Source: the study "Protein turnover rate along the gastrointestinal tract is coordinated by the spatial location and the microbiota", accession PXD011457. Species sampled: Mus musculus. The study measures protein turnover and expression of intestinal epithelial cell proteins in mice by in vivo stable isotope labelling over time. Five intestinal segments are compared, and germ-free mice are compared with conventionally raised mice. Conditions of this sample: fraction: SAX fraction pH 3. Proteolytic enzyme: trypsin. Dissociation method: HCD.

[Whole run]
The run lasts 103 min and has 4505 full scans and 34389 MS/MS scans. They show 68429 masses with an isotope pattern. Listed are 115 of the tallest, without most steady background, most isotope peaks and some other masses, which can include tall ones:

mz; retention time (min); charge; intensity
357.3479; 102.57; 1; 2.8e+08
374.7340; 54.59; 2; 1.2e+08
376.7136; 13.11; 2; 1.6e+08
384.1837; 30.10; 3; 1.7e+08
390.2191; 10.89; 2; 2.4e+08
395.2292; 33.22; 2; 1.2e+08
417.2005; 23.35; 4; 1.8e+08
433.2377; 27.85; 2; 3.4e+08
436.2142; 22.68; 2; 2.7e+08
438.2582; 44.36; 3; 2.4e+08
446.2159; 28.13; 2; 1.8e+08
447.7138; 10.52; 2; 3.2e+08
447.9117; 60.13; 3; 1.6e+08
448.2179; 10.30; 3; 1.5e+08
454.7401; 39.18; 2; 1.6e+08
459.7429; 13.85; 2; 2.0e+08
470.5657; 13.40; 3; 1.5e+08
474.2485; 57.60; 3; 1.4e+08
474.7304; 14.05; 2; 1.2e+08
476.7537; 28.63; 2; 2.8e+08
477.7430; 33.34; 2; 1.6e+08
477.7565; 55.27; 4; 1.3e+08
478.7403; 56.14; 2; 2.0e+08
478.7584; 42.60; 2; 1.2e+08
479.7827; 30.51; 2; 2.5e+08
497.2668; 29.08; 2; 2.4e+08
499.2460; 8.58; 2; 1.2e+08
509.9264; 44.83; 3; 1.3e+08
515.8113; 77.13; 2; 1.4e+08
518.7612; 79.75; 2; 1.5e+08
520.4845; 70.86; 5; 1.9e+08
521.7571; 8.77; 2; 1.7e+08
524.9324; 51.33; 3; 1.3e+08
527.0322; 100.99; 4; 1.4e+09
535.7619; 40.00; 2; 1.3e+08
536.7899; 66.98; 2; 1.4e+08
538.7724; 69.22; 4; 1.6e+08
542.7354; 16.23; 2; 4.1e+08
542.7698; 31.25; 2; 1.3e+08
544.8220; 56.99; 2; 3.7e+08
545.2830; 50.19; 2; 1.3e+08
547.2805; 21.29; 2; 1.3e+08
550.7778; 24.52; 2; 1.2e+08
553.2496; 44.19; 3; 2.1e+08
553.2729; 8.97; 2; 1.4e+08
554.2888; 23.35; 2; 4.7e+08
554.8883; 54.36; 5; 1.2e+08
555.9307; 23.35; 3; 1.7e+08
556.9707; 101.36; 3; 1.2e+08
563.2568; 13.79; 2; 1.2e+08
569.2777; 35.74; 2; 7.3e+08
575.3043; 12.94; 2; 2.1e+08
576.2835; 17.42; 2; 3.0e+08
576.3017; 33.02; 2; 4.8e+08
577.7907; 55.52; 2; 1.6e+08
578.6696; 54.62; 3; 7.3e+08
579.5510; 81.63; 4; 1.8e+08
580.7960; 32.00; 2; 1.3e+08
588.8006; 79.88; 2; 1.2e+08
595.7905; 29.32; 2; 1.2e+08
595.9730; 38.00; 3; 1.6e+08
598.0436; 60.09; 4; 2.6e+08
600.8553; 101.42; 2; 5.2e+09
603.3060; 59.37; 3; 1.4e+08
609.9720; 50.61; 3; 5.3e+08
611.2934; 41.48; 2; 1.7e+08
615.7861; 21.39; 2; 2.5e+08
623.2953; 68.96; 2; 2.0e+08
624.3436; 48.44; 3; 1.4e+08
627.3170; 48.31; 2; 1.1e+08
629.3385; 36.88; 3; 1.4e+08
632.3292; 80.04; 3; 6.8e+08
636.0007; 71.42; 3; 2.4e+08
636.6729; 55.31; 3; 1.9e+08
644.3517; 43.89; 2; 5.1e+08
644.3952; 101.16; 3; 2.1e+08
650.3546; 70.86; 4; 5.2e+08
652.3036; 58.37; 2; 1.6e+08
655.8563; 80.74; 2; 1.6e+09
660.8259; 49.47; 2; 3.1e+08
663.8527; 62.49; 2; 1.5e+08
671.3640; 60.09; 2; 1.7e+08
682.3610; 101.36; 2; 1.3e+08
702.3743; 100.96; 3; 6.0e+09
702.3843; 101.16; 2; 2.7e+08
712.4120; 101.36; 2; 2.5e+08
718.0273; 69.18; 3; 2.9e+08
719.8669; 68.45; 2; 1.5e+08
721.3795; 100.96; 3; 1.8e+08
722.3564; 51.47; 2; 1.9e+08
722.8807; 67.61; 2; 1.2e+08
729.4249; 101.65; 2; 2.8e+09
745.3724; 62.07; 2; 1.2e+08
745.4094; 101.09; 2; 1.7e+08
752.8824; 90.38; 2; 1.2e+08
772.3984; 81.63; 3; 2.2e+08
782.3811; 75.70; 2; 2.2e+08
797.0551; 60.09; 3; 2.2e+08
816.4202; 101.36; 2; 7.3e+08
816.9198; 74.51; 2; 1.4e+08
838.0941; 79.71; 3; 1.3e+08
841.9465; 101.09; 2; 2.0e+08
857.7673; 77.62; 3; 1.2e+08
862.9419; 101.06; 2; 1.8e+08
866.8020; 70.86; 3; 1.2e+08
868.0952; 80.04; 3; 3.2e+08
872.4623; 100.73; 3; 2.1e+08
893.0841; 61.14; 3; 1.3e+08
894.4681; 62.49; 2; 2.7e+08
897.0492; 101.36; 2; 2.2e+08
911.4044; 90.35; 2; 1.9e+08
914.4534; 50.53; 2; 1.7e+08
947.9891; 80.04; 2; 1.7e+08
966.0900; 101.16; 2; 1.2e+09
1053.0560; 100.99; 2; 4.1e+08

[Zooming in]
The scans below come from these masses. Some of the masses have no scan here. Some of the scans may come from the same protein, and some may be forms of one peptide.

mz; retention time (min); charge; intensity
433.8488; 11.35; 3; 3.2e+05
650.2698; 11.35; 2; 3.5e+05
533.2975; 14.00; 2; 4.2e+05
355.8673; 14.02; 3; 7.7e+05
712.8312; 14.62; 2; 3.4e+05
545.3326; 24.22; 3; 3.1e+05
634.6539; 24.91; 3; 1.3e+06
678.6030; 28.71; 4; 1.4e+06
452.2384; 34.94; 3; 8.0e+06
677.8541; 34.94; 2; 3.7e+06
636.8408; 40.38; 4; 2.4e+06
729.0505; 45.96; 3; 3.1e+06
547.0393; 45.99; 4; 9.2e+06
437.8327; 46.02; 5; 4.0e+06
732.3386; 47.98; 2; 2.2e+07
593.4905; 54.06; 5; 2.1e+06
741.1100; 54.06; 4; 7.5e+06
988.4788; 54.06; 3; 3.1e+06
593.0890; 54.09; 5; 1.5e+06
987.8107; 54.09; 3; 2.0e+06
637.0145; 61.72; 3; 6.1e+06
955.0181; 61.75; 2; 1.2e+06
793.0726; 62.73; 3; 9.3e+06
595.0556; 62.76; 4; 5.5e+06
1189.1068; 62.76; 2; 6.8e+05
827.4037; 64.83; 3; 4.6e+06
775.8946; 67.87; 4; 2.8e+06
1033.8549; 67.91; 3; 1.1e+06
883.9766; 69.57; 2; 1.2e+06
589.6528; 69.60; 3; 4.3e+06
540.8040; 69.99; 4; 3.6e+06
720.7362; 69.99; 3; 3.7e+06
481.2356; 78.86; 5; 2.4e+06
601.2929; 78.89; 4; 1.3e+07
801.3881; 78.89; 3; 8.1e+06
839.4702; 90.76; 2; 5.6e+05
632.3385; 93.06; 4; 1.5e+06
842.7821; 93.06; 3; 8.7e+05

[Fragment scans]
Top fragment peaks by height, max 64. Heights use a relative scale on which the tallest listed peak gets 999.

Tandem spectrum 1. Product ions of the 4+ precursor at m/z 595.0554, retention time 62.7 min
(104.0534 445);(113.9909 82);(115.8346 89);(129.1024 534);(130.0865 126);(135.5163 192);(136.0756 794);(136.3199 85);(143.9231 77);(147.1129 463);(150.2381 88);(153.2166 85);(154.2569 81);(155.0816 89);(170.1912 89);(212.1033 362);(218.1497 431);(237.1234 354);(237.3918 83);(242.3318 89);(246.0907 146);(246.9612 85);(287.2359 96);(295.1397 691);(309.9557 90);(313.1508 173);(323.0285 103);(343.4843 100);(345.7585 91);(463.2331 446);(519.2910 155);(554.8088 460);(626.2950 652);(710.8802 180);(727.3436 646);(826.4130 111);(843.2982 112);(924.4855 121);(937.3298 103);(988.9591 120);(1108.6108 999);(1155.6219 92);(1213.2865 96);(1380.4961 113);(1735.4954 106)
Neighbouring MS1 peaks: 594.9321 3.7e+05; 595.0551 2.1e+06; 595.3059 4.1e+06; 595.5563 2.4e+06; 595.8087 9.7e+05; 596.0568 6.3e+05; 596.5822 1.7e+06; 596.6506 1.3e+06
Ranked matches:
#1 SSTELLRHLAPGGTMVTYGGMAK: 90%
Source protein: Enoyl-[acyl-carrier-protein] reductase, mitochondrial (Mecr, Q9DCS3)
Ions assigned:
104.0534 immonium M
129.1024 y1-H2O
130.0865 y1-NH3
136.0756 immonium Y
147.1129 y1
155.0816 int PG
212.1033 int PGG
218.1497 y2
246.0907 int GGM
313.1508 int PGGT
463.2331 y5
519.2910 b9++
554.8088 b10++
626.2950 y6
710.8802 b14++
727.3436 y7
826.4130 y8
924.4855 b8
1108.6108 b10

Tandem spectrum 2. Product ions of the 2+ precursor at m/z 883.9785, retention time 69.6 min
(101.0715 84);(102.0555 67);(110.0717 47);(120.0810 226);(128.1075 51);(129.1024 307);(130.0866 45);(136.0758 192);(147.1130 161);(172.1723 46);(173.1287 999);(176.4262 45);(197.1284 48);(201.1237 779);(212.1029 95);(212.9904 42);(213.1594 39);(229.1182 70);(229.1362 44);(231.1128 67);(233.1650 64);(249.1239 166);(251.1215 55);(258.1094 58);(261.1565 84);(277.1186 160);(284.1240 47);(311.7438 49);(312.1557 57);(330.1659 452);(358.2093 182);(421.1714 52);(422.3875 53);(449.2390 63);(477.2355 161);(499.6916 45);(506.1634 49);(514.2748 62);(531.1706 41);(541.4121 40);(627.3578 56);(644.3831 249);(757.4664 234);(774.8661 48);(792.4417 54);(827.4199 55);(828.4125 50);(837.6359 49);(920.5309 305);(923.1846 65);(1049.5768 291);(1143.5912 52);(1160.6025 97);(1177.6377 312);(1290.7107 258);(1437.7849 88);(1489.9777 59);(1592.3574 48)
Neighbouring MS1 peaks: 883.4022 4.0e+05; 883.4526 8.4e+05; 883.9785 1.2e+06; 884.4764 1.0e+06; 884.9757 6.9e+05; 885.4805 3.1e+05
Ranked matches:
#1 TVEFLQEYIINRNK: 99%
Source protein: A-kinase anchor protein 8 (Akap8, Q9DBR0)
Ions assigned:
101.0715 immonium Q
102.0555 immonium E
120.0810 immonium F
129.1024 y1-H2O
130.0866 y1-NH3
136.0758 immonium Y
147.1130 y1
173.1287 a2
201.1237 b2
229.1182 int VE
249.1239 int EF-CO
258.1094 int QE
261.1565 y2
277.1186 int EF
312.1557 b3-H2O
330.1659 b3
421.1714 int QEY
449.2390 a4
477.2355 b4
514.2748 y4-NH3
627.3578 y5-NH3
644.3831 y5
757.4664 y6
920.5309 y7
1049.5768 y8
1160.6025 y9-NH3
1177.6377 y9
1290.7107 y10
1437.7849 y11

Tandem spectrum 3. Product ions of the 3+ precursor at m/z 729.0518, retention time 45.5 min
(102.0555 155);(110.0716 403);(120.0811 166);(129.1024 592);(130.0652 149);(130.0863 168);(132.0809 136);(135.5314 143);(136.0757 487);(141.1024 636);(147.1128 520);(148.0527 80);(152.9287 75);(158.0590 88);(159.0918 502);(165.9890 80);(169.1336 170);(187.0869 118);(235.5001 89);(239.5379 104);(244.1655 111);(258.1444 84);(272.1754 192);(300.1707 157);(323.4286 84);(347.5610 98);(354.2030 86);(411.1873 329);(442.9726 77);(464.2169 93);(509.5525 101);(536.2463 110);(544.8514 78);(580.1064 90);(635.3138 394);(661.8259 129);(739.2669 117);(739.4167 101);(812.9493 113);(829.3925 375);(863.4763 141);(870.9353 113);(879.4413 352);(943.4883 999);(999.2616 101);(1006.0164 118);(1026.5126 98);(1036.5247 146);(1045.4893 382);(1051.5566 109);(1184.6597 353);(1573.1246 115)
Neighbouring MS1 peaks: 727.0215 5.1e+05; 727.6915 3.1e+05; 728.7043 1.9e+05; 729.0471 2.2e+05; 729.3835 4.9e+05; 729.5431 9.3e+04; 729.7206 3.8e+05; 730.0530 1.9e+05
Ranked matches:
#1 LWC[Carbamidomethyl]TFHRPELVRSNLEK: 90%
Source protein: Aldo-keto reductase family 1, member C19 (Akr1c19, G3X9Y6)
Ions assigned:
102.0555 immonium E
110.0716 immonium H
120.0811 immonium F
129.1024 y1-H2O
130.0863 y1-NH3
147.1128 y1
159.0918 immonium W
258.1444 y2-H2O
272.1754 a2
300.1707 b2
661.8259 b10-H2O++
739.4167 y12++
812.9493 y13++
863.4763 y14++
943.4883 y15++
1036.5247 y16++
1184.6597 y10

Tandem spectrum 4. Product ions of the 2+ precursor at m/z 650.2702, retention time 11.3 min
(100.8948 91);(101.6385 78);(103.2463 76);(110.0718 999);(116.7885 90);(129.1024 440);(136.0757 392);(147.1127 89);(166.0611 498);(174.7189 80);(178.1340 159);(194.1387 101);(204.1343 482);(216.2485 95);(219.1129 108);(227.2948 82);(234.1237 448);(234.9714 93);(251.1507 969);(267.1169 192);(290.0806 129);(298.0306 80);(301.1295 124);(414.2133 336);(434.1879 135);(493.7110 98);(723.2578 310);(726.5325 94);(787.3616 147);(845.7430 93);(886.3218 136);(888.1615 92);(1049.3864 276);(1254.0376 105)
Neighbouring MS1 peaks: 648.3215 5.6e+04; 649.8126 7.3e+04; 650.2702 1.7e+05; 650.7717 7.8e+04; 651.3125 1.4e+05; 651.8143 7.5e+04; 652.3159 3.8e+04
Ranked matches:
#1 LHYYC[Carbamidomethyl]EDDGK: 99%
Source protein: Tripartite motif-containing protein 26 (Trim26, Q99PN3)
Ions assigned:
110.0718 immonium H
129.1024 y1-H2O
136.0757 immonium Y
147.1127 y1
204.1343 y2
251.1507 b2
290.0806 int C[Carbamidomethyl]E
301.1295 int HY
414.2133 b3
434.1879 y4
723.2578 y6
886.3218 y7
1049.3864 y8

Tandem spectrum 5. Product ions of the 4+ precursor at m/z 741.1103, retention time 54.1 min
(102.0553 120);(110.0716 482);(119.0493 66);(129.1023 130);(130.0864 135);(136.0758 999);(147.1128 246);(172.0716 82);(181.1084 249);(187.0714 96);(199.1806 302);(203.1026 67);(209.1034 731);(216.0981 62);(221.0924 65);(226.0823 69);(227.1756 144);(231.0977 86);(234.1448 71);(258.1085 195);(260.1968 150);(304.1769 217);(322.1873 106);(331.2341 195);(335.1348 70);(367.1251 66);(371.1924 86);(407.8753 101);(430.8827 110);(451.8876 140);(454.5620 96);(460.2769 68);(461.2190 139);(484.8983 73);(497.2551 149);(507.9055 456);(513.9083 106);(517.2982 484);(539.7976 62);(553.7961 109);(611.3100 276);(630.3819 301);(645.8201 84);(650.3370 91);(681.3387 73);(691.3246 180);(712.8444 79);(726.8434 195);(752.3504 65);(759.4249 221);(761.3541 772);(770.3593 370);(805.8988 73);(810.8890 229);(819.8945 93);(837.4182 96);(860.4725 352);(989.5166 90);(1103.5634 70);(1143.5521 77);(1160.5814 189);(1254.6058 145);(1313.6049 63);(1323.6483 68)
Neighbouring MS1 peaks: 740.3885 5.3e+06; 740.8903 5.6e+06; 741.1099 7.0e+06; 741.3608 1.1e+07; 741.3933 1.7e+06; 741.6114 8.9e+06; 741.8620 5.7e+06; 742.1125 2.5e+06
Ranked matches:
#1 HALSAGYRHIDC[Carbamidomethyl]ASVYGNETEIGEALK: 99%
Source protein: Aldo-keto reductase family 1 member A1 (Akr1a1, Q9JII6)
Ions assigned:
102.0553 immonium E
110.0716 immonium H
129.1023 y1-H2O
130.0864 y1-NH3
136.0758 immonium Y
147.1128 y1
172.0716 int GN
181.1084 a2
187.0714 int GE
203.1026 int ET-CO
209.1034 b2
216.0981 int SAG
221.0924 int GY
231.0977 int ET
258.1085 int GEA
260.1968 y2
304.1769 b3-H2O
322.1873 b3
331.2341 y3
335.1348 int YGN
371.1924 int IGEA
407.8753 b11+++
460.2769 y4
461.2190 b12+++
484.8983 b13+++
497.2551 b9++
513.9083 b14+++
517.2982 y5
553.7961 b10++
611.3100 b11++
630.3819 y6
691.3246 b12++
726.8434 b13++
759.4249 y7
761.3541 b14-H2O++
770.3593 b14++
810.8890 b15-H2O++
819.8945 b15++
860.4725 y8
989.5166 y9
1103.5634 y10
1143.5521 y11-NH3
1160.5814 y11
1323.6483 y12

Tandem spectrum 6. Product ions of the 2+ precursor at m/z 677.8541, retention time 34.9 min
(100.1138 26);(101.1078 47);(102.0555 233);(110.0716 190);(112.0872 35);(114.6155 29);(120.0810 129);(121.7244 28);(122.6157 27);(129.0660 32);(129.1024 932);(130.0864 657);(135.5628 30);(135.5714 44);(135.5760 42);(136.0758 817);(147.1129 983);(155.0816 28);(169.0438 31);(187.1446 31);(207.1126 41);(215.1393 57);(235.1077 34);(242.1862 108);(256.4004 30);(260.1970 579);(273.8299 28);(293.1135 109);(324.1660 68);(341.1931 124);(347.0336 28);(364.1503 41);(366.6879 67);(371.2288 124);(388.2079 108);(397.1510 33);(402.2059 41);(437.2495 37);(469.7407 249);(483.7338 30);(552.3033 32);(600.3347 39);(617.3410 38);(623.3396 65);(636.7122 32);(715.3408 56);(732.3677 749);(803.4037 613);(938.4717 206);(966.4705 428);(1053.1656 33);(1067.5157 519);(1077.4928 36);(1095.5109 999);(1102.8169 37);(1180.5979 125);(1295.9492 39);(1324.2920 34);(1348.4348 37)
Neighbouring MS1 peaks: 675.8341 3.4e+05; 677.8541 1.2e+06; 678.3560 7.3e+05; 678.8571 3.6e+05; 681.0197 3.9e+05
Ranked matches:
#1 PSRLYDAYELK: 90%
Ions assigned:
101.1078 immonium K
102.0555 immonium E
112.0872 immonium R-NH3
129.1024 y1-H2O
130.0864 y1-NH3
136.0758 immonium Y
147.1129 y1
207.1126 int AY-CO
235.1077 int AY
242.1862 y2-H2O
260.1970 y2
293.1135 int YE
324.1660 b3-NH3
341.1931 b3
364.1503 int AYE
366.6879 b6++
371.2288 y3-H2O
402.2059 b7++
437.2495 b4-NH3
483.7338 b8++
552.3033 y4
617.3410 b5
623.3396 y5
715.3408 b6-NH3
732.3677 b6
803.4037 b7
938.4717 a8
966.4705 b8
1067.5157 a9
1077.4928 b9-H2O
1095.5109 b9

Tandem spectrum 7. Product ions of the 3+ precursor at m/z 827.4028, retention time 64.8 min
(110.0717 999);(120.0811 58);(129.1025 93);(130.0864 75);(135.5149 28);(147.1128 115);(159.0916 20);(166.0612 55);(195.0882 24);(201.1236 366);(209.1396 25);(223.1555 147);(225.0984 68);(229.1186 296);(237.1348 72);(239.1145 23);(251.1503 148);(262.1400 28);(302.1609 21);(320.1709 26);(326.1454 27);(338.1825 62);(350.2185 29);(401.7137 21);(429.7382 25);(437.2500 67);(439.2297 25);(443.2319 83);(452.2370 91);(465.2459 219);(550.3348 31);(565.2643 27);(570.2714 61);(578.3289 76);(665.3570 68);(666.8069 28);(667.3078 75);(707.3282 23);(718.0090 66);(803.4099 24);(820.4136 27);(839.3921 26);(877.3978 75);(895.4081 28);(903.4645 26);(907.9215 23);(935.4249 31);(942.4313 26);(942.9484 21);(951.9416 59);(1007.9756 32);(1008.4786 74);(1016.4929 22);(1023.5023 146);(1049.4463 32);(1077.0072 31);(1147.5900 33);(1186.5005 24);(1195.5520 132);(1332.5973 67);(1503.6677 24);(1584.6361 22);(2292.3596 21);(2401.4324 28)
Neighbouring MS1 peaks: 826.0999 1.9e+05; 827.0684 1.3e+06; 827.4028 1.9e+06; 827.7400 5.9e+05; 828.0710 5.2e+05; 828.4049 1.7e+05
Ranked matches:
#1 DLVHLSHTMLHGDGTNRWFDK selected as M+1: 99%
Source protein: Carnitine O-palmitoyltransferase 2, mitochondrial (Cpt2, P52825)
Ions assigned:
110.0717 immonium H
120.0811 immonium F
129.1025 y1-H2O
130.0864 y1-NH3
147.1128 y1
159.0916 immonium W
195.0882 int HG
201.1236 a2
209.1396 int VH-CO
223.1555 int HL-CO
225.0984 int SH
229.1186 b2
237.1348 int VH
239.1145 int HT
251.1503 int HL
262.1400 y2
320.1709 int HLS-H2O
326.1454 int SHT
338.1825 int HLS
350.2185 int LVH
401.7137 b7++
437.2500 a4
439.2297 int LSHT
443.2319 b8-H2O++
452.2370 b8++
465.2459 b4
550.3348 a5
578.3289 b5
665.3570 b6
666.8069 y11++
667.3078 y11++ 13C
718.0090 y18+++
839.3921 y14++
903.4645 b8
907.9215 y15++
942.4313 y16-H2O++
942.9484 b17++
1007.9756 y17++
1008.4786 y17++ 13C
1016.4929 b9-H2O
1023.5023 y8
1147.5900 b10
1195.5520 y10
1332.5973 y11

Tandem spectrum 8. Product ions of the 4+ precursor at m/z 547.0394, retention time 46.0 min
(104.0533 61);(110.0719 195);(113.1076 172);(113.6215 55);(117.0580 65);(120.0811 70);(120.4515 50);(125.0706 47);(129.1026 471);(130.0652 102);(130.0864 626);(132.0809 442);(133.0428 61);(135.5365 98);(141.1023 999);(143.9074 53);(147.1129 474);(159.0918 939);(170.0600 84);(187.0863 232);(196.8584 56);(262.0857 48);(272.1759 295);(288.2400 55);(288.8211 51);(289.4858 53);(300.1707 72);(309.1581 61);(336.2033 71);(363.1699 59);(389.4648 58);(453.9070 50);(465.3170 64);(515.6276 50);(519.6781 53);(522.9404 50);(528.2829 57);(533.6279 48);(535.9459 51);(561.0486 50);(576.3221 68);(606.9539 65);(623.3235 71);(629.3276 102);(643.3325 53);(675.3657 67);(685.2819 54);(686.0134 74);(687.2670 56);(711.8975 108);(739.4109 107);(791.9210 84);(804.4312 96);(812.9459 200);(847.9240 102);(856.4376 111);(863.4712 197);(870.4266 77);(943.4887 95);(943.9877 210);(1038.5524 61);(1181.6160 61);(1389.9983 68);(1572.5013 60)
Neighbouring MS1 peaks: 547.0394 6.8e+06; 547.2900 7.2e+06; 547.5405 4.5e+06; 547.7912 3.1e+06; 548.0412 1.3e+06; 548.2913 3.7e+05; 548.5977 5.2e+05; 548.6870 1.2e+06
Same neutral mass as scan 3, at another charge. The peaks in common include scan 3's b2, y1, y12++, y13++, y14++ and y15++.
Ranked matches:
#1 LWC[Carbamidomethyl]TFHRPELVRSNLEK: 85%
Source protein: Aldo-keto reductase family 1, member C19 (Akr1c19, G3X9Y6)
Ions assigned:
110.0719 immonium H
120.0811 immonium F
129.1026 y1-H2O
130.0864 y1-NH3
133.0428 immonium C(cam)
147.1129 y1
159.0918 immonium W
272.1759 a2
300.1707 b2
629.3276 y15+++
739.4109 y12++
804.4312 y13-NH3++
812.9459 y13++
863.4712 y14++
943.4887 y15++
943.9877 y15++ 13C

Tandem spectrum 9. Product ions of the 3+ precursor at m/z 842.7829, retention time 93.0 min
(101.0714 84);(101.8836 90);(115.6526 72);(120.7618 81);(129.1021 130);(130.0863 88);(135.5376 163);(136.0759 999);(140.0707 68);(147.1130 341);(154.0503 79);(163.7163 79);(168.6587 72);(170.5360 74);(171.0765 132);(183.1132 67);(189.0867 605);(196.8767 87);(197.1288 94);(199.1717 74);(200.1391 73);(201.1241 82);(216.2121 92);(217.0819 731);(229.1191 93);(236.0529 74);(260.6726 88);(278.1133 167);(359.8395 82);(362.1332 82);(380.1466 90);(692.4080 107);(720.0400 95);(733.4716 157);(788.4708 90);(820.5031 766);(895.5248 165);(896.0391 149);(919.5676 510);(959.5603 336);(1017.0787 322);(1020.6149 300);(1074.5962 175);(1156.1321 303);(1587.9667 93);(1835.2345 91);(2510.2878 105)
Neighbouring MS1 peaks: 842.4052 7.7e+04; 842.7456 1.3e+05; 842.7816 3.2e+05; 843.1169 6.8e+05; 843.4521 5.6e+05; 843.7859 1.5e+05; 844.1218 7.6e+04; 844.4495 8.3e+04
Ranked matches:
#1 SEYNDQLTRATNLTVSAVRFLK: 99%
Source protein: Carnitine O-palmitoyltransferase 2, mitochondrial (Cpt2, P52825)
Ions assigned:
101.0714 immonium Q
129.1021 y1-H2O
130.0863 y1-NH3
136.0759 immonium Y
147.1130 y1
183.1132 int TV-H2O
189.0867 a2
201.1241 int TV
217.0819 b2
278.1133 int YN
362.1332 b3-H2O
380.1466 b3
733.4716 y6
788.4708 y14++
820.5031 y7
919.5676 y8
959.5603 y17++
1017.0787 y18++
1020.6149 y9

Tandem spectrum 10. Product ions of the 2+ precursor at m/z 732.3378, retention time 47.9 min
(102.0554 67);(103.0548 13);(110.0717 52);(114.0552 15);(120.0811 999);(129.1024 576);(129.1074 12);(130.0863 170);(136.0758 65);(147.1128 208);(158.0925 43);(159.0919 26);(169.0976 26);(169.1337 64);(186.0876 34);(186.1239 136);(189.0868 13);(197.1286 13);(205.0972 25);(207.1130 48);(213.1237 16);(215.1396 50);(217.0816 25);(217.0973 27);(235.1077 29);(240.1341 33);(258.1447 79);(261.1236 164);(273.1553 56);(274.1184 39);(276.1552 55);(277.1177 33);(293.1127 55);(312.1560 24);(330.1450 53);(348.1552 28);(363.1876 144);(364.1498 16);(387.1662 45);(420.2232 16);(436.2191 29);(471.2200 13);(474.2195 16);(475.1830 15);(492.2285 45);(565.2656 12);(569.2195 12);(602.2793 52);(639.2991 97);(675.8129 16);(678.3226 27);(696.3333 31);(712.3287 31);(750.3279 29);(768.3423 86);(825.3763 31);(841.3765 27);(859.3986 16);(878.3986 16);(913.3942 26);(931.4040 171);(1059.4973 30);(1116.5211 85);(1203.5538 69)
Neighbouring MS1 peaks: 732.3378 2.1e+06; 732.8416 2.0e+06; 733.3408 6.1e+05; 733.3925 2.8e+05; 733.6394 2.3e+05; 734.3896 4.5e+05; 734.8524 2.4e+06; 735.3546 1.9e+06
Ranked matches:
#1 [Acetyl]-AFSGKYEFESEK: 99%
Source protein: Gastrotropin (Fabp6, P51162)
Ions assigned:
102.0554 immonium E
114.0552 b1
120.0811 immonium F
129.1024 y1-H2O
130.0863 y1-NH3
136.0758 immonium Y
147.1128 y1
186.1239 int GK
189.0868 int ES-CO
207.1130 int FS-CO
217.0816 int ES
217.0973 int FS-H2O
235.1077 int FS
258.1447 y2-H2O
261.1236 b2
273.1553 int SGK
276.1552 y2
277.1177 int EF
293.1127 int YE
330.1450 b3-H2O
348.1552 b3
363.1876 y3
364.1498 int FES
387.1662 b4-H2O
420.2232 int FSGK
436.2191 int SGKY
474.2195 y4-H2O
492.2285 y4
602.2793 y10++
639.2991 y5
675.8129 y11++
678.3226 b6-H2O
696.3333 b6
750.3279 y6-H2O
768.3423 y6
825.3763 b7
913.3942 y7-H2O
931.4040 y7
1059.4973 y8
1116.5211 y9
1203.5538 y10

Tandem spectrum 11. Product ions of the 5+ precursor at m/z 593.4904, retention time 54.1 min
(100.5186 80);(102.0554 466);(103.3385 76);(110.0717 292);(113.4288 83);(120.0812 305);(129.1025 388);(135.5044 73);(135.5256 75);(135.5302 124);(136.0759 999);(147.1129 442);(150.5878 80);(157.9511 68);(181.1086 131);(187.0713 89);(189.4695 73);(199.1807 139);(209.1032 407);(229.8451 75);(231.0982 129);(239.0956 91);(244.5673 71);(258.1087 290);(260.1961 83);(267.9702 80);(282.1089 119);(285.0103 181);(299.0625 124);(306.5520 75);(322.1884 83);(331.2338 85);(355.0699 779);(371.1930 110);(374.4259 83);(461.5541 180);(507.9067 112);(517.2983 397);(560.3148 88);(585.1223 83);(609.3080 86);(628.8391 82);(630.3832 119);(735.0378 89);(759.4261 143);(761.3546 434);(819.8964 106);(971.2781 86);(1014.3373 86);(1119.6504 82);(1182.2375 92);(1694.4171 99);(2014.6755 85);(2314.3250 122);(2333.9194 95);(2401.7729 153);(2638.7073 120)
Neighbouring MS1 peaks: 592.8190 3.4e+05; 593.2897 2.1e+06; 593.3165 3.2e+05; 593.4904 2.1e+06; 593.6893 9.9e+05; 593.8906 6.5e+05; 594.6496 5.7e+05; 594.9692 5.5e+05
Ranked matches:
#1 HALSAGYRHIDC[Carbamidomethyl]ASVYGNETEIGEALK selected as M+2: 90%
Source protein: Aldo-keto reductase family 1 member A1 (Akr1a1, Q9JII6)
Ions assigned:
102.0554 immonium E
110.0717 immonium H
129.1025 y1-H2O
136.0759 immonium Y
147.1129 y1
181.1086 a2
209.1032 b2
258.1087 int GEA
260.1961 y2
322.1884 b3
331.2338 y3
371.1930 int IGEA
517.2983 y5
630.3832 y6
759.4261 y7
761.3546 b14-H2O++
819.8964 b15++

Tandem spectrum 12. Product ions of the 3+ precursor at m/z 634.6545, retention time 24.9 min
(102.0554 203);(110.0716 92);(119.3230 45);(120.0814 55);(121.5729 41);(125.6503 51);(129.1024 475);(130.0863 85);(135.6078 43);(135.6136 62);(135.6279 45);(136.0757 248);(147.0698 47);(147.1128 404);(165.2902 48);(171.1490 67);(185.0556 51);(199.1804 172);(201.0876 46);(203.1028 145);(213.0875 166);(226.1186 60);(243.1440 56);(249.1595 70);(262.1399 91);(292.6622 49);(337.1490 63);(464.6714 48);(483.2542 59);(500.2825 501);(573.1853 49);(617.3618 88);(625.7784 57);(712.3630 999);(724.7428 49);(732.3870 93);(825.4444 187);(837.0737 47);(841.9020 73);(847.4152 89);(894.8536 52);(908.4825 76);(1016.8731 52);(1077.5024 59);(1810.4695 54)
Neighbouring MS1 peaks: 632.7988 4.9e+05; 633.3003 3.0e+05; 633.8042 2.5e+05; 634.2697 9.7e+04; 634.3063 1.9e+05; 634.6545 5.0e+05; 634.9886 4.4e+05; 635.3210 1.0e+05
Ranked matches:
#1 RTLEPDLTEDDVENKK: 90%
Source protein: Transcriptional repressor p66 alpha (Gatad2a, Q8CHY6)
Ions assigned:
102.0554 immonium E
129.1024 y1-H2O
130.0863 y1-NH3
147.1128 y1
213.0875 int PD
243.1440 int NK
483.2542 b4-NH3
500.2825 b4
617.3618 y5
712.3630 b6
732.3870 y6
825.4444 b7
847.4152 y7
908.4825 b8-H2O
1077.5024 y9

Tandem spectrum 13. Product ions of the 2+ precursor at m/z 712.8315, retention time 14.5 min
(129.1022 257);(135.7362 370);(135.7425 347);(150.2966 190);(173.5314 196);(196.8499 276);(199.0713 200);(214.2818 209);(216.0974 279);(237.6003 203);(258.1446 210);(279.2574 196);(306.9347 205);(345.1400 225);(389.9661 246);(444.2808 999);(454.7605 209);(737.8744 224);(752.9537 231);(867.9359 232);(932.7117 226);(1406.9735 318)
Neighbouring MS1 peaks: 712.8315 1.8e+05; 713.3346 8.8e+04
Ranked matches:
#1 TNETEYQDPTVK: 90%
Source protein: Calcium uptake protein 2, mitochondrial (Micu2, Q8CD10)
Ions assigned:
129.1022 y1-H2O
199.0713 b2-NH3
216.0974 b2
345.1400 b3
444.2808 y4

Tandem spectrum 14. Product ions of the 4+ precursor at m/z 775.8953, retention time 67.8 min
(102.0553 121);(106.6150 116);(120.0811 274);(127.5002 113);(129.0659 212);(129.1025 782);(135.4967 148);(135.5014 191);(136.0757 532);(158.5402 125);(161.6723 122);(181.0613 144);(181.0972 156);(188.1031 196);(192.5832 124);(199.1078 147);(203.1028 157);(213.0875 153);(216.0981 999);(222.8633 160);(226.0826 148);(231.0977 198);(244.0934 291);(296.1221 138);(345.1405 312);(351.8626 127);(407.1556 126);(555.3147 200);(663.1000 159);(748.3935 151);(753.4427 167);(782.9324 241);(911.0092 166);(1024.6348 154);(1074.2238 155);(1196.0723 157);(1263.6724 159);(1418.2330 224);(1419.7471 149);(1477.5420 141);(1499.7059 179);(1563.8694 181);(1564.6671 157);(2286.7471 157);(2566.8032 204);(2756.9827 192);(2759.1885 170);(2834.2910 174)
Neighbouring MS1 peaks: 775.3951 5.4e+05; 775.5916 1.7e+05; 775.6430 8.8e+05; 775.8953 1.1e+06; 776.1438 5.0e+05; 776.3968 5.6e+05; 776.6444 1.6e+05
Ranked matches:
#1 TNETEYQDPTVKEPGVNTTLQVRFFGK selected as M+2: 60%
Source protein: Calcium uptake protein 2, mitochondrial (Micu2, Q8CD10), if the peptide is right
Ions assigned:
102.0553 immonium E
120.0811 immonium F
129.1025 y1-H2O
136.0757 immonium Y
188.1031 a2
216.0981 b2
345.1405 b3
407.1556 int YQD
555.3147 int PTVKE
753.4427 y6
911.0092 y16++
1563.8694 y14

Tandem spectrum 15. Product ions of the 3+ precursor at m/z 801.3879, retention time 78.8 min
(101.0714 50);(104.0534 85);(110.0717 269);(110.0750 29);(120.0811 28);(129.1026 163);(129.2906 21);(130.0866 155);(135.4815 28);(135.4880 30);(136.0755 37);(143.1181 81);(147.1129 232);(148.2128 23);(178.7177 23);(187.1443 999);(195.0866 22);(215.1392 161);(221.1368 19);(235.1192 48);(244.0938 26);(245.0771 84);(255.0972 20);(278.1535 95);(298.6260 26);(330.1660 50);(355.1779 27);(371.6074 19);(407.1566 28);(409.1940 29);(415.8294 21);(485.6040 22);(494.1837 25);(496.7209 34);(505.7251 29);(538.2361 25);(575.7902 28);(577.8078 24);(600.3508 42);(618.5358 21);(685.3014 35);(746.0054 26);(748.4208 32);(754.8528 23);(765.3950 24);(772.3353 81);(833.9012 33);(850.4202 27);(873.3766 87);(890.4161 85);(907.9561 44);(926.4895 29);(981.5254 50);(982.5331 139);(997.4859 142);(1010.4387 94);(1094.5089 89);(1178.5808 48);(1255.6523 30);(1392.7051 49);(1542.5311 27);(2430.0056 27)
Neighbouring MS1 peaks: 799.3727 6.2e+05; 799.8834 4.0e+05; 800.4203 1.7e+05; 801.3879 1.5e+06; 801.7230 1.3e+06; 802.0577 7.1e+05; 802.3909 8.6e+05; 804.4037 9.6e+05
Ranked matches:
#1 TLDEEALDRIVHHTSFEMMK: 99%
Source protein: Sulfotransferase 1B1 (Sult1b1, Q9QWG7)
Ions assigned:
104.0534 immonium M
110.0717 immonium H
120.0811 immonium F
129.1026 y1-H2O
130.0866 y1-NH3
147.1129 y1
187.1443 a2
215.1392 b2
245.0771 int DE
278.1535 y2
330.1660 b3
409.1940 y3
496.7209 y8-H2O++
505.7251 y8++
538.2361 y4
685.3014 y5
765.3950 b13++
772.3353 y6
850.4202 b15-H2O++
873.3766 y7
907.9561 y15++
997.4859 b17++
1010.4387 y8
1094.5089 y18++
1255.6523 b11
1392.7051 b12

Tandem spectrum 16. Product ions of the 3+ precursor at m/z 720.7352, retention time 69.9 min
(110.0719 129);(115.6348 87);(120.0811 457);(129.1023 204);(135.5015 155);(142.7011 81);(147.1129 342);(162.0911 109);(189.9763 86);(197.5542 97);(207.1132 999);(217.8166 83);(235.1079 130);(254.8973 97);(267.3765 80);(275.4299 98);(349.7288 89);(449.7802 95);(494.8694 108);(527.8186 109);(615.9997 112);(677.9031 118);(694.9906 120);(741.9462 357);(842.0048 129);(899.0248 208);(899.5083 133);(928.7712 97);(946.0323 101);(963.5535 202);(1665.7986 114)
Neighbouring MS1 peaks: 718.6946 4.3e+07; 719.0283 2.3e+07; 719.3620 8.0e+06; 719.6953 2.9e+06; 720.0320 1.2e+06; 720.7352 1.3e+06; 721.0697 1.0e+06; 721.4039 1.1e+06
Ranked matches:
#1 SFENSLGINVPRSRFLPVK: 90%
Source protein: UTP--glucose-1-phosphate uridylyltransferase (Ugp2, Q91ZJ5)
Ions assigned:
120.0811 immonium F
129.1023 y1-H2O
147.1129 y1
207.1132 a2
235.1079 b2
741.9462 y13++
842.0048 y15++
899.0248 y16++
963.5535 y17++

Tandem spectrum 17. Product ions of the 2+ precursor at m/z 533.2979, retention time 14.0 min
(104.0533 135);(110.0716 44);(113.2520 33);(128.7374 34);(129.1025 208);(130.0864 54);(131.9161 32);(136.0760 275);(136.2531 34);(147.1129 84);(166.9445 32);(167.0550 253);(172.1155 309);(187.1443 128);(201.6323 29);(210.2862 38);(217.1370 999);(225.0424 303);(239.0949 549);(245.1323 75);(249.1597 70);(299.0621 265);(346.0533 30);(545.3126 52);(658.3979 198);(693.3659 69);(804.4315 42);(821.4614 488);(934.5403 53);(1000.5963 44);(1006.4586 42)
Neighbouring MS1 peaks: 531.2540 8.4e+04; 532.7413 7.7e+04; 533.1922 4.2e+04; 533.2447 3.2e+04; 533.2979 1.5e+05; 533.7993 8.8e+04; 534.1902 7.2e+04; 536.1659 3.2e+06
Ranked matches:
#1 MIYLARNGK: 99%
Source protein: Sulfotransferase 1B1 (Sult1b1, Q9QWG7)
Ions assigned:
104.0533 immonium M
129.1025 y1-H2O
130.0864 y1-NH3
136.0760 immonium Y
147.1129 y1
217.1370 a2
245.1323 b2
545.3126 y5
658.3979 y6
804.4315 y7-NH3
821.4614 y7
934.5403 y8

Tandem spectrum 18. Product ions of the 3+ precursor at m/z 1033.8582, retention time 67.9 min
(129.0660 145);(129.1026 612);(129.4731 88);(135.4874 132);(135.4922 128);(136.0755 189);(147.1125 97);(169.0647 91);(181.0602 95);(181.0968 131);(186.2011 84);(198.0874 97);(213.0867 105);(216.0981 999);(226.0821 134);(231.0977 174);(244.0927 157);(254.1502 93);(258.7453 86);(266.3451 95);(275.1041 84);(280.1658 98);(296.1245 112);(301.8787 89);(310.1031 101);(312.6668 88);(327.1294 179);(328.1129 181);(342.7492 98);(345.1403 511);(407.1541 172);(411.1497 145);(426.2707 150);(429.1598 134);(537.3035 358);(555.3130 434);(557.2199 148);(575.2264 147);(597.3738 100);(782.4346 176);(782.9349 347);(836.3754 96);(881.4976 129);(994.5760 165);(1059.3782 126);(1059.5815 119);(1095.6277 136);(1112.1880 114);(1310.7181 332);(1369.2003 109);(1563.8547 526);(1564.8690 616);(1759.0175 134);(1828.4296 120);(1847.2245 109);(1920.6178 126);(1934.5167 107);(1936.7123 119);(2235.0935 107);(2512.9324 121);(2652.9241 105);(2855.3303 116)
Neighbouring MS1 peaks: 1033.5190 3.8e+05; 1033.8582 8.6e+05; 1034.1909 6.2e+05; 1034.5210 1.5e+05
Ranked matches:
#1 TNETEYQDPTVKEPGVNTTLQVRFFGK selected as M+1: 90%
Source protein: Calcium uptake protein 2, mitochondrial (Micu2, Q8CD10)
Ions assigned:
129.1026 y1-H2O
136.0755 immonium Y
147.1125 y1
198.0874 b2-H2O
216.0981 b2
254.1502 int PGV
327.1294 b3-H2O
328.1129 b3-NH3
345.1403 b3
407.1541 int YQD
426.2707 int PTVK
429.1598 b4-NH3
555.3130 int PTVKE
557.2199 b5-H2O
575.2264 b5
782.4346 y14++
782.9349 y14++ 13C
836.3754 b15-H2O++
881.4976 y7
994.5760 y8
1059.5815 y19++
1095.6277 y9
1310.7181 y11
1369.2003 y24-NH3++
1563.8547 y14
1564.8690 y14 13C

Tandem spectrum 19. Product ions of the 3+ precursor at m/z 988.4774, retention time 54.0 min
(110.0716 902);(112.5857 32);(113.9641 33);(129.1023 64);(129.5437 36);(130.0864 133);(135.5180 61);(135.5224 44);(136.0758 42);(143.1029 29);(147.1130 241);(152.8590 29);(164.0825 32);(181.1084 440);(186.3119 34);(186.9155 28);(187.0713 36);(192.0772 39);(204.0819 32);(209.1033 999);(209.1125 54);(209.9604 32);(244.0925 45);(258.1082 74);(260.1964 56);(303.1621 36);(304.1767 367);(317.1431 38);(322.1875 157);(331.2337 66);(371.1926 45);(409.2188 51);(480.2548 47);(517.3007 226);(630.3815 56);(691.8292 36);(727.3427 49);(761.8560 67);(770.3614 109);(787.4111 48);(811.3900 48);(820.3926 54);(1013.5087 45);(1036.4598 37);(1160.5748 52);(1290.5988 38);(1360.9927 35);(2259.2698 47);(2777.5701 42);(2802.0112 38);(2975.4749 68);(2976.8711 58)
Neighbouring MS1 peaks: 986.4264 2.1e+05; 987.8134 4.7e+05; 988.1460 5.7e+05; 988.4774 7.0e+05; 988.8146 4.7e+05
Ranked matches:
#1 HALSAGYRHIDC[Carbamidomethyl]ASVYGNETEIGEALK selected as M+2: 90%
Source protein: Aldo-keto reductase family 1 member A1 (Akr1a1, Q9JII6)
Ions assigned:
110.0716 immonium H
129.1023 y1-H2O
130.0864 y1-NH3
136.0758 immonium Y
147.1130 y1
181.1084 a2
187.0713 int GE
209.1033 b2
244.0925 int NE
258.1082 int GEA
260.1964 y2
304.1767 b3-H2O
322.1875 b3
331.2337 y3
371.1926 int IGEA
409.2188 b4
480.2548 b5
517.3007 y5
630.3815 y6
770.3614 b14++
1160.5748 y11

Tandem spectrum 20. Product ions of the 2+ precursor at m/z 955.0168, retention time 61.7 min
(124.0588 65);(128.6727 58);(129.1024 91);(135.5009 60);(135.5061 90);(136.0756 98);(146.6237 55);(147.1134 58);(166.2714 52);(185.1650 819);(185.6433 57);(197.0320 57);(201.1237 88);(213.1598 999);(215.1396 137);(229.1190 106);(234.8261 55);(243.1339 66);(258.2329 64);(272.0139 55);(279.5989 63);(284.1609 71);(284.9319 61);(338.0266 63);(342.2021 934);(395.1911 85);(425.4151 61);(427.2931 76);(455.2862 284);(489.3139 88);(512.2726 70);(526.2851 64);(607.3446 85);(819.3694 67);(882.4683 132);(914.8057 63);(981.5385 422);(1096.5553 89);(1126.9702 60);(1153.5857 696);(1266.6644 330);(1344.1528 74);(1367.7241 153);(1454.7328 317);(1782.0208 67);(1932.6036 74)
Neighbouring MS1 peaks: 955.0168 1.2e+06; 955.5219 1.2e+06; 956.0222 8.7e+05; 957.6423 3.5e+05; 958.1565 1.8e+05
Ranked matches:
#1 LVEISTIGDVTYERVSK: 99%
Source protein: Gastrotropin (Fabp6, P51162)
Ions assigned:
129.1024 y1-H2O
136.0756 immonium Y
147.1134 y1
185.1650 a2
201.1237 int IS
213.1598 b2
215.1396 int TI
229.1190 int VE
243.1339 int EI
342.2021 b3
427.2931 a4
455.2862 b4
489.3139 y4
882.4683 y7
981.5385 y8
1096.5553 y9
1153.5857 y10
1266.6644 y11
1367.7241 y12

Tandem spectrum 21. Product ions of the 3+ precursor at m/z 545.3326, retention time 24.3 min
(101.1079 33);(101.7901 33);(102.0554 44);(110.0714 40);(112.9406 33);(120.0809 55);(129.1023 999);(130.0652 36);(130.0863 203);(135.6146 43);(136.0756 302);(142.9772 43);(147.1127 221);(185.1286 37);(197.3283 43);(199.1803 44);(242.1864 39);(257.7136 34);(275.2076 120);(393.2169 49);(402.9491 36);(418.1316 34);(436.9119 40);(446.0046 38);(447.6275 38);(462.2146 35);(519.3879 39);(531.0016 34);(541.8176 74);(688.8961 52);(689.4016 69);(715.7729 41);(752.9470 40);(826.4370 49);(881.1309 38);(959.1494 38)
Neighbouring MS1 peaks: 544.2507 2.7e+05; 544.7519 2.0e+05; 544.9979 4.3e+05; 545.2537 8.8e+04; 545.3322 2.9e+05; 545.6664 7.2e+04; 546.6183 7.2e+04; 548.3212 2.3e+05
Ranked matches:
#1 KKLHAFTISFSLLK selected as M+1: 55%
Source protein: Vomeronasal 2, receptor 16 (Vmn2r16, A0A3B2WCY4), if the peptide is right
Ions assigned:
101.1079 a1
110.0714 immonium H
120.0809 immonium F
129.1023 b2++
130.0863 y1-NH3
147.1127 y1
242.1864 y2-H2O
688.8961 y12++
689.4016 y12++ 13C
752.9470 y13++

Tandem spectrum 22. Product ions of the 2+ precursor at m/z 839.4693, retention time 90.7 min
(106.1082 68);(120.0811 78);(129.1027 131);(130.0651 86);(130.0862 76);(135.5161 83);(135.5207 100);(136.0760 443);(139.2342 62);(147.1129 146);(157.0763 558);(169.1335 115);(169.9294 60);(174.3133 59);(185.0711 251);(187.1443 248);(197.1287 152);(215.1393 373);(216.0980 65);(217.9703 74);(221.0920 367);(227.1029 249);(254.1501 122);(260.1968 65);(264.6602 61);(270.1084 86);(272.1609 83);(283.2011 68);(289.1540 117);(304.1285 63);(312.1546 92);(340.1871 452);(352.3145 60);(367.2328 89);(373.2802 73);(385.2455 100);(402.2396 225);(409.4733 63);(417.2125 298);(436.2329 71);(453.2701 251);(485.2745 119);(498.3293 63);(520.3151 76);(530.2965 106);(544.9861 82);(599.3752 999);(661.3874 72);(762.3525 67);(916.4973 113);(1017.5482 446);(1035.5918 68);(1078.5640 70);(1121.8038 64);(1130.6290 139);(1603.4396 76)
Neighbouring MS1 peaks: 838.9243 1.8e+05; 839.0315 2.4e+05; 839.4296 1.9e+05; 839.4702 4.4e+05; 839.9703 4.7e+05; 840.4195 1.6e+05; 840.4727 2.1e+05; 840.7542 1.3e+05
Ranked matches:
#1 YGLTLLTTTDPELIK: 99%
Source protein: Mitotic spindle assembly checkpoint protein MAD2A (Mad2l1, Q9Z1B5)
Ions assigned:
129.1027 y1-H2O
130.0862 y1-NH3
136.0760 immonium Y
147.1129 y1
221.0920 b2
254.1501 int GLT-H2O
260.1968 y2
272.1609 int GLT
340.1871 int PEL
373.2802 y3
385.2455 int GLTL
417.2125 b4-H2O
453.2701 int PELI
530.2965 b5-H2O
599.3752 y5
661.3874 b6
916.4973 y8
1017.5482 y9
1130.6290 y10

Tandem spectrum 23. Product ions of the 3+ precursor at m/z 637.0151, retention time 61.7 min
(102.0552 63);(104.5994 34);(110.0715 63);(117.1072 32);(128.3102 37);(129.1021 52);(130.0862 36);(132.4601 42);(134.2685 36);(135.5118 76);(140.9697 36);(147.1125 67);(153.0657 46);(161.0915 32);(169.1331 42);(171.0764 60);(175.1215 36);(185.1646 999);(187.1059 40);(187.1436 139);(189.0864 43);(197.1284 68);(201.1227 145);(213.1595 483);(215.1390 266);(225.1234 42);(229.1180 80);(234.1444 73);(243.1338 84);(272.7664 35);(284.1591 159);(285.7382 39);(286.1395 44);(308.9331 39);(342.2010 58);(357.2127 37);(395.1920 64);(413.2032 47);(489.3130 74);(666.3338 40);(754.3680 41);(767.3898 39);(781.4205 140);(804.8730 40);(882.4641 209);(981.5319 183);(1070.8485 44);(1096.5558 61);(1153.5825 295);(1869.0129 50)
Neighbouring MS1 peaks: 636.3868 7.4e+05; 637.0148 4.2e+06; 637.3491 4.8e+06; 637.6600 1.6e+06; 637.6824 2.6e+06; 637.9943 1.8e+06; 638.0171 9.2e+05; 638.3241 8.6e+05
Same neutral mass as scan 20, at another charge and at about the same time. The peaks in common include that scan's b2, b3, y1, y4, y7, y8, y9 and y10.
Ranked matches:
#1 LVEISTIGDVTYERVSK: 99%
Source protein: Gastrotropin (Fabp6, P51162)
Ions assigned:
102.0552 immonium E
129.1021 y1-H2O
130.0862 y1-NH3
147.1125 y1
161.0915 int ST-CO
171.0764 int ST-H2O
185.1646 a2
187.1059 int VS
187.1436 int TI-CO
189.0864 int ST
197.1284 int TI-H2O
201.1227 int IS
213.1595 b2
215.1390 int TI
225.1234 int EI-H2O
229.1180 int VE
234.1444 y2
243.1338 int EI
286.1395 int IGD
342.2010 b3
489.3130 y4
781.4205 y6
882.4641 y7
981.5319 y8
1096.5558 y9
1153.5825 y10

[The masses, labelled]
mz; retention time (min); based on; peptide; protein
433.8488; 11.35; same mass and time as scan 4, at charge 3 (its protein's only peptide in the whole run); LHYYC[Carbamidomethyl]EDDGK; Trim26 (rests on one peptide)
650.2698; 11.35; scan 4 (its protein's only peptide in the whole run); LHYYC[Carbamidomethyl]EDDGK; Trim26 (rests on one peptide)
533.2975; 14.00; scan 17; MIYLARNGK; Sult1b1
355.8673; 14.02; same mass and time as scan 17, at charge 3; MIYLARNGK; Sult1b1
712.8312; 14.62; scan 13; TNETEYQDPTVK; Micu2
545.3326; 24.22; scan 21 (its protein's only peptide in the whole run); KKLHAFTISFSLLK selected as M+1 (uncertain); Vmn2r16, if the peptide is right (rests on one peptide)
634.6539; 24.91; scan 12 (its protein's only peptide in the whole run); RTLEPDLTEDDVENKK; Gatad2a (rests on one peptide)
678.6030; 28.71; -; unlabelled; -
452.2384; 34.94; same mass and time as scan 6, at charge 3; PSRLYDAYELK; -
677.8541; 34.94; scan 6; PSRLYDAYELK; -
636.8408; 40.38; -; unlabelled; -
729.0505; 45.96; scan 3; LWC[Carbamidomethyl]TFHRPELVRSNLEK; Akr1c19
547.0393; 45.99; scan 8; LWC[Carbamidomethyl]TFHRPELVRSNLEK; Akr1c19
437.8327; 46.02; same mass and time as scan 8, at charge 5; LWC[Carbamidomethyl]TFHRPELVRSNLEK; Akr1c19
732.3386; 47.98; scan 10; [Acetyl]-AFSGKYEFESEK; Fabp6
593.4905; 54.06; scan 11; HALSAGYRHIDC[Carbamidomethyl]ASVYGNETEIGEALK selected as M+2; Akr1a1
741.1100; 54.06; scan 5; HALSAGYRHIDC[Carbamidomethyl]ASVYGNETEIGEALK; Akr1a1
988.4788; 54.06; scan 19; HALSAGYRHIDC[Carbamidomethyl]ASVYGNETEIGEALK selected as M+2; Akr1a1
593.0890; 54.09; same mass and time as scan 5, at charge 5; HALSAGYRHIDC[Carbamidomethyl]ASVYGNETEIGEALK; Akr1a1
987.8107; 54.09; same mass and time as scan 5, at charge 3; HALSAGYRHIDC[Carbamidomethyl]ASVYGNETEIGEALK; Akr1a1
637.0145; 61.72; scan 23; LVEISTIGDVTYERVSK; Fabp6
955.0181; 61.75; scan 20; LVEISTIGDVTYERVSK; Fabp6
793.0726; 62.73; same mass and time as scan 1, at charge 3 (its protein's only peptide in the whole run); SSTELLRHLAPGGTMVTYGGMAK; Mecr (rests on one peptide)
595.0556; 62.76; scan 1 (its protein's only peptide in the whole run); SSTELLRHLAPGGTMVTYGGMAK; Mecr (rests on one peptide)
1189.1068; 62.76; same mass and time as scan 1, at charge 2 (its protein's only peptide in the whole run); SSTELLRHLAPGGTMVTYGGMAK; Mecr (rests on one peptide)
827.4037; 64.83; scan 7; DLVHLSHTMLHGDGTNRWFDK selected as M+1; Cpt2
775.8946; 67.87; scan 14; TNETEYQDPTVKEPGVNTTLQVRFFGK selected as M+2 (uncertain); Micu2, if the peptide is right
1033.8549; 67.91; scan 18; TNETEYQDPTVKEPGVNTTLQVRFFGK selected as M+1; Micu2
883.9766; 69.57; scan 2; TVEFLQEYIINRNK; Akap8
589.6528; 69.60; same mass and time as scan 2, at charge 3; TVEFLQEYIINRNK; Akap8
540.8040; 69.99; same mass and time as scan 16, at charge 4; SFENSLGINVPRSRFLPVK; Ugp2
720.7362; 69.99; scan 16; SFENSLGINVPRSRFLPVK; Ugp2
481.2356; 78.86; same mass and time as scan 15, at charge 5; TLDEEALDRIVHHTSFEMMK; Sult1b1
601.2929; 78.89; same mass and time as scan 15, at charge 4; TLDEEALDRIVHHTSFEMMK; Sult1b1
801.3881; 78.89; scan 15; TLDEEALDRIVHHTSFEMMK; Sult1b1
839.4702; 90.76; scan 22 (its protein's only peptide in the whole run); YGLTLLTTTDPELIK; Mad2l1 (rests on one peptide)
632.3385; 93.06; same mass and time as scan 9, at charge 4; SEYNDQLTRATNLTVSAVRFLK; Cpt2
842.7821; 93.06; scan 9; SEYNDQLTRATNLTVSAVRFLK; Cpt2

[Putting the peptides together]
- Scans 7 and 9: 2 peptides of Carnitine O-palmitoyltransferase 2, mitochondrial (Cpt2, P52825). These scans cover residues 143-164 and 334-354 of its 658 residues.
- Scans 10, 20 and 23: 2 peptides of Gastrotropin (Fabp6, P51162). These scans cover residues 2-13 and 109-125 of its 128 residues.
- Scans 13 and 18: 2 peptides of Calcium uptake protein 2, mitochondrial (Micu2, Q8CD10). These scans cover residues 212-238 of its 432 residues. Scan 14 may belong here too.
- Scans 15 and 17: 2 peptides of Sulfotransferase 1B1 (Sult1b1, Q9QWG7). These scans cover residues 126-134 and 215-234 of its 299 residues.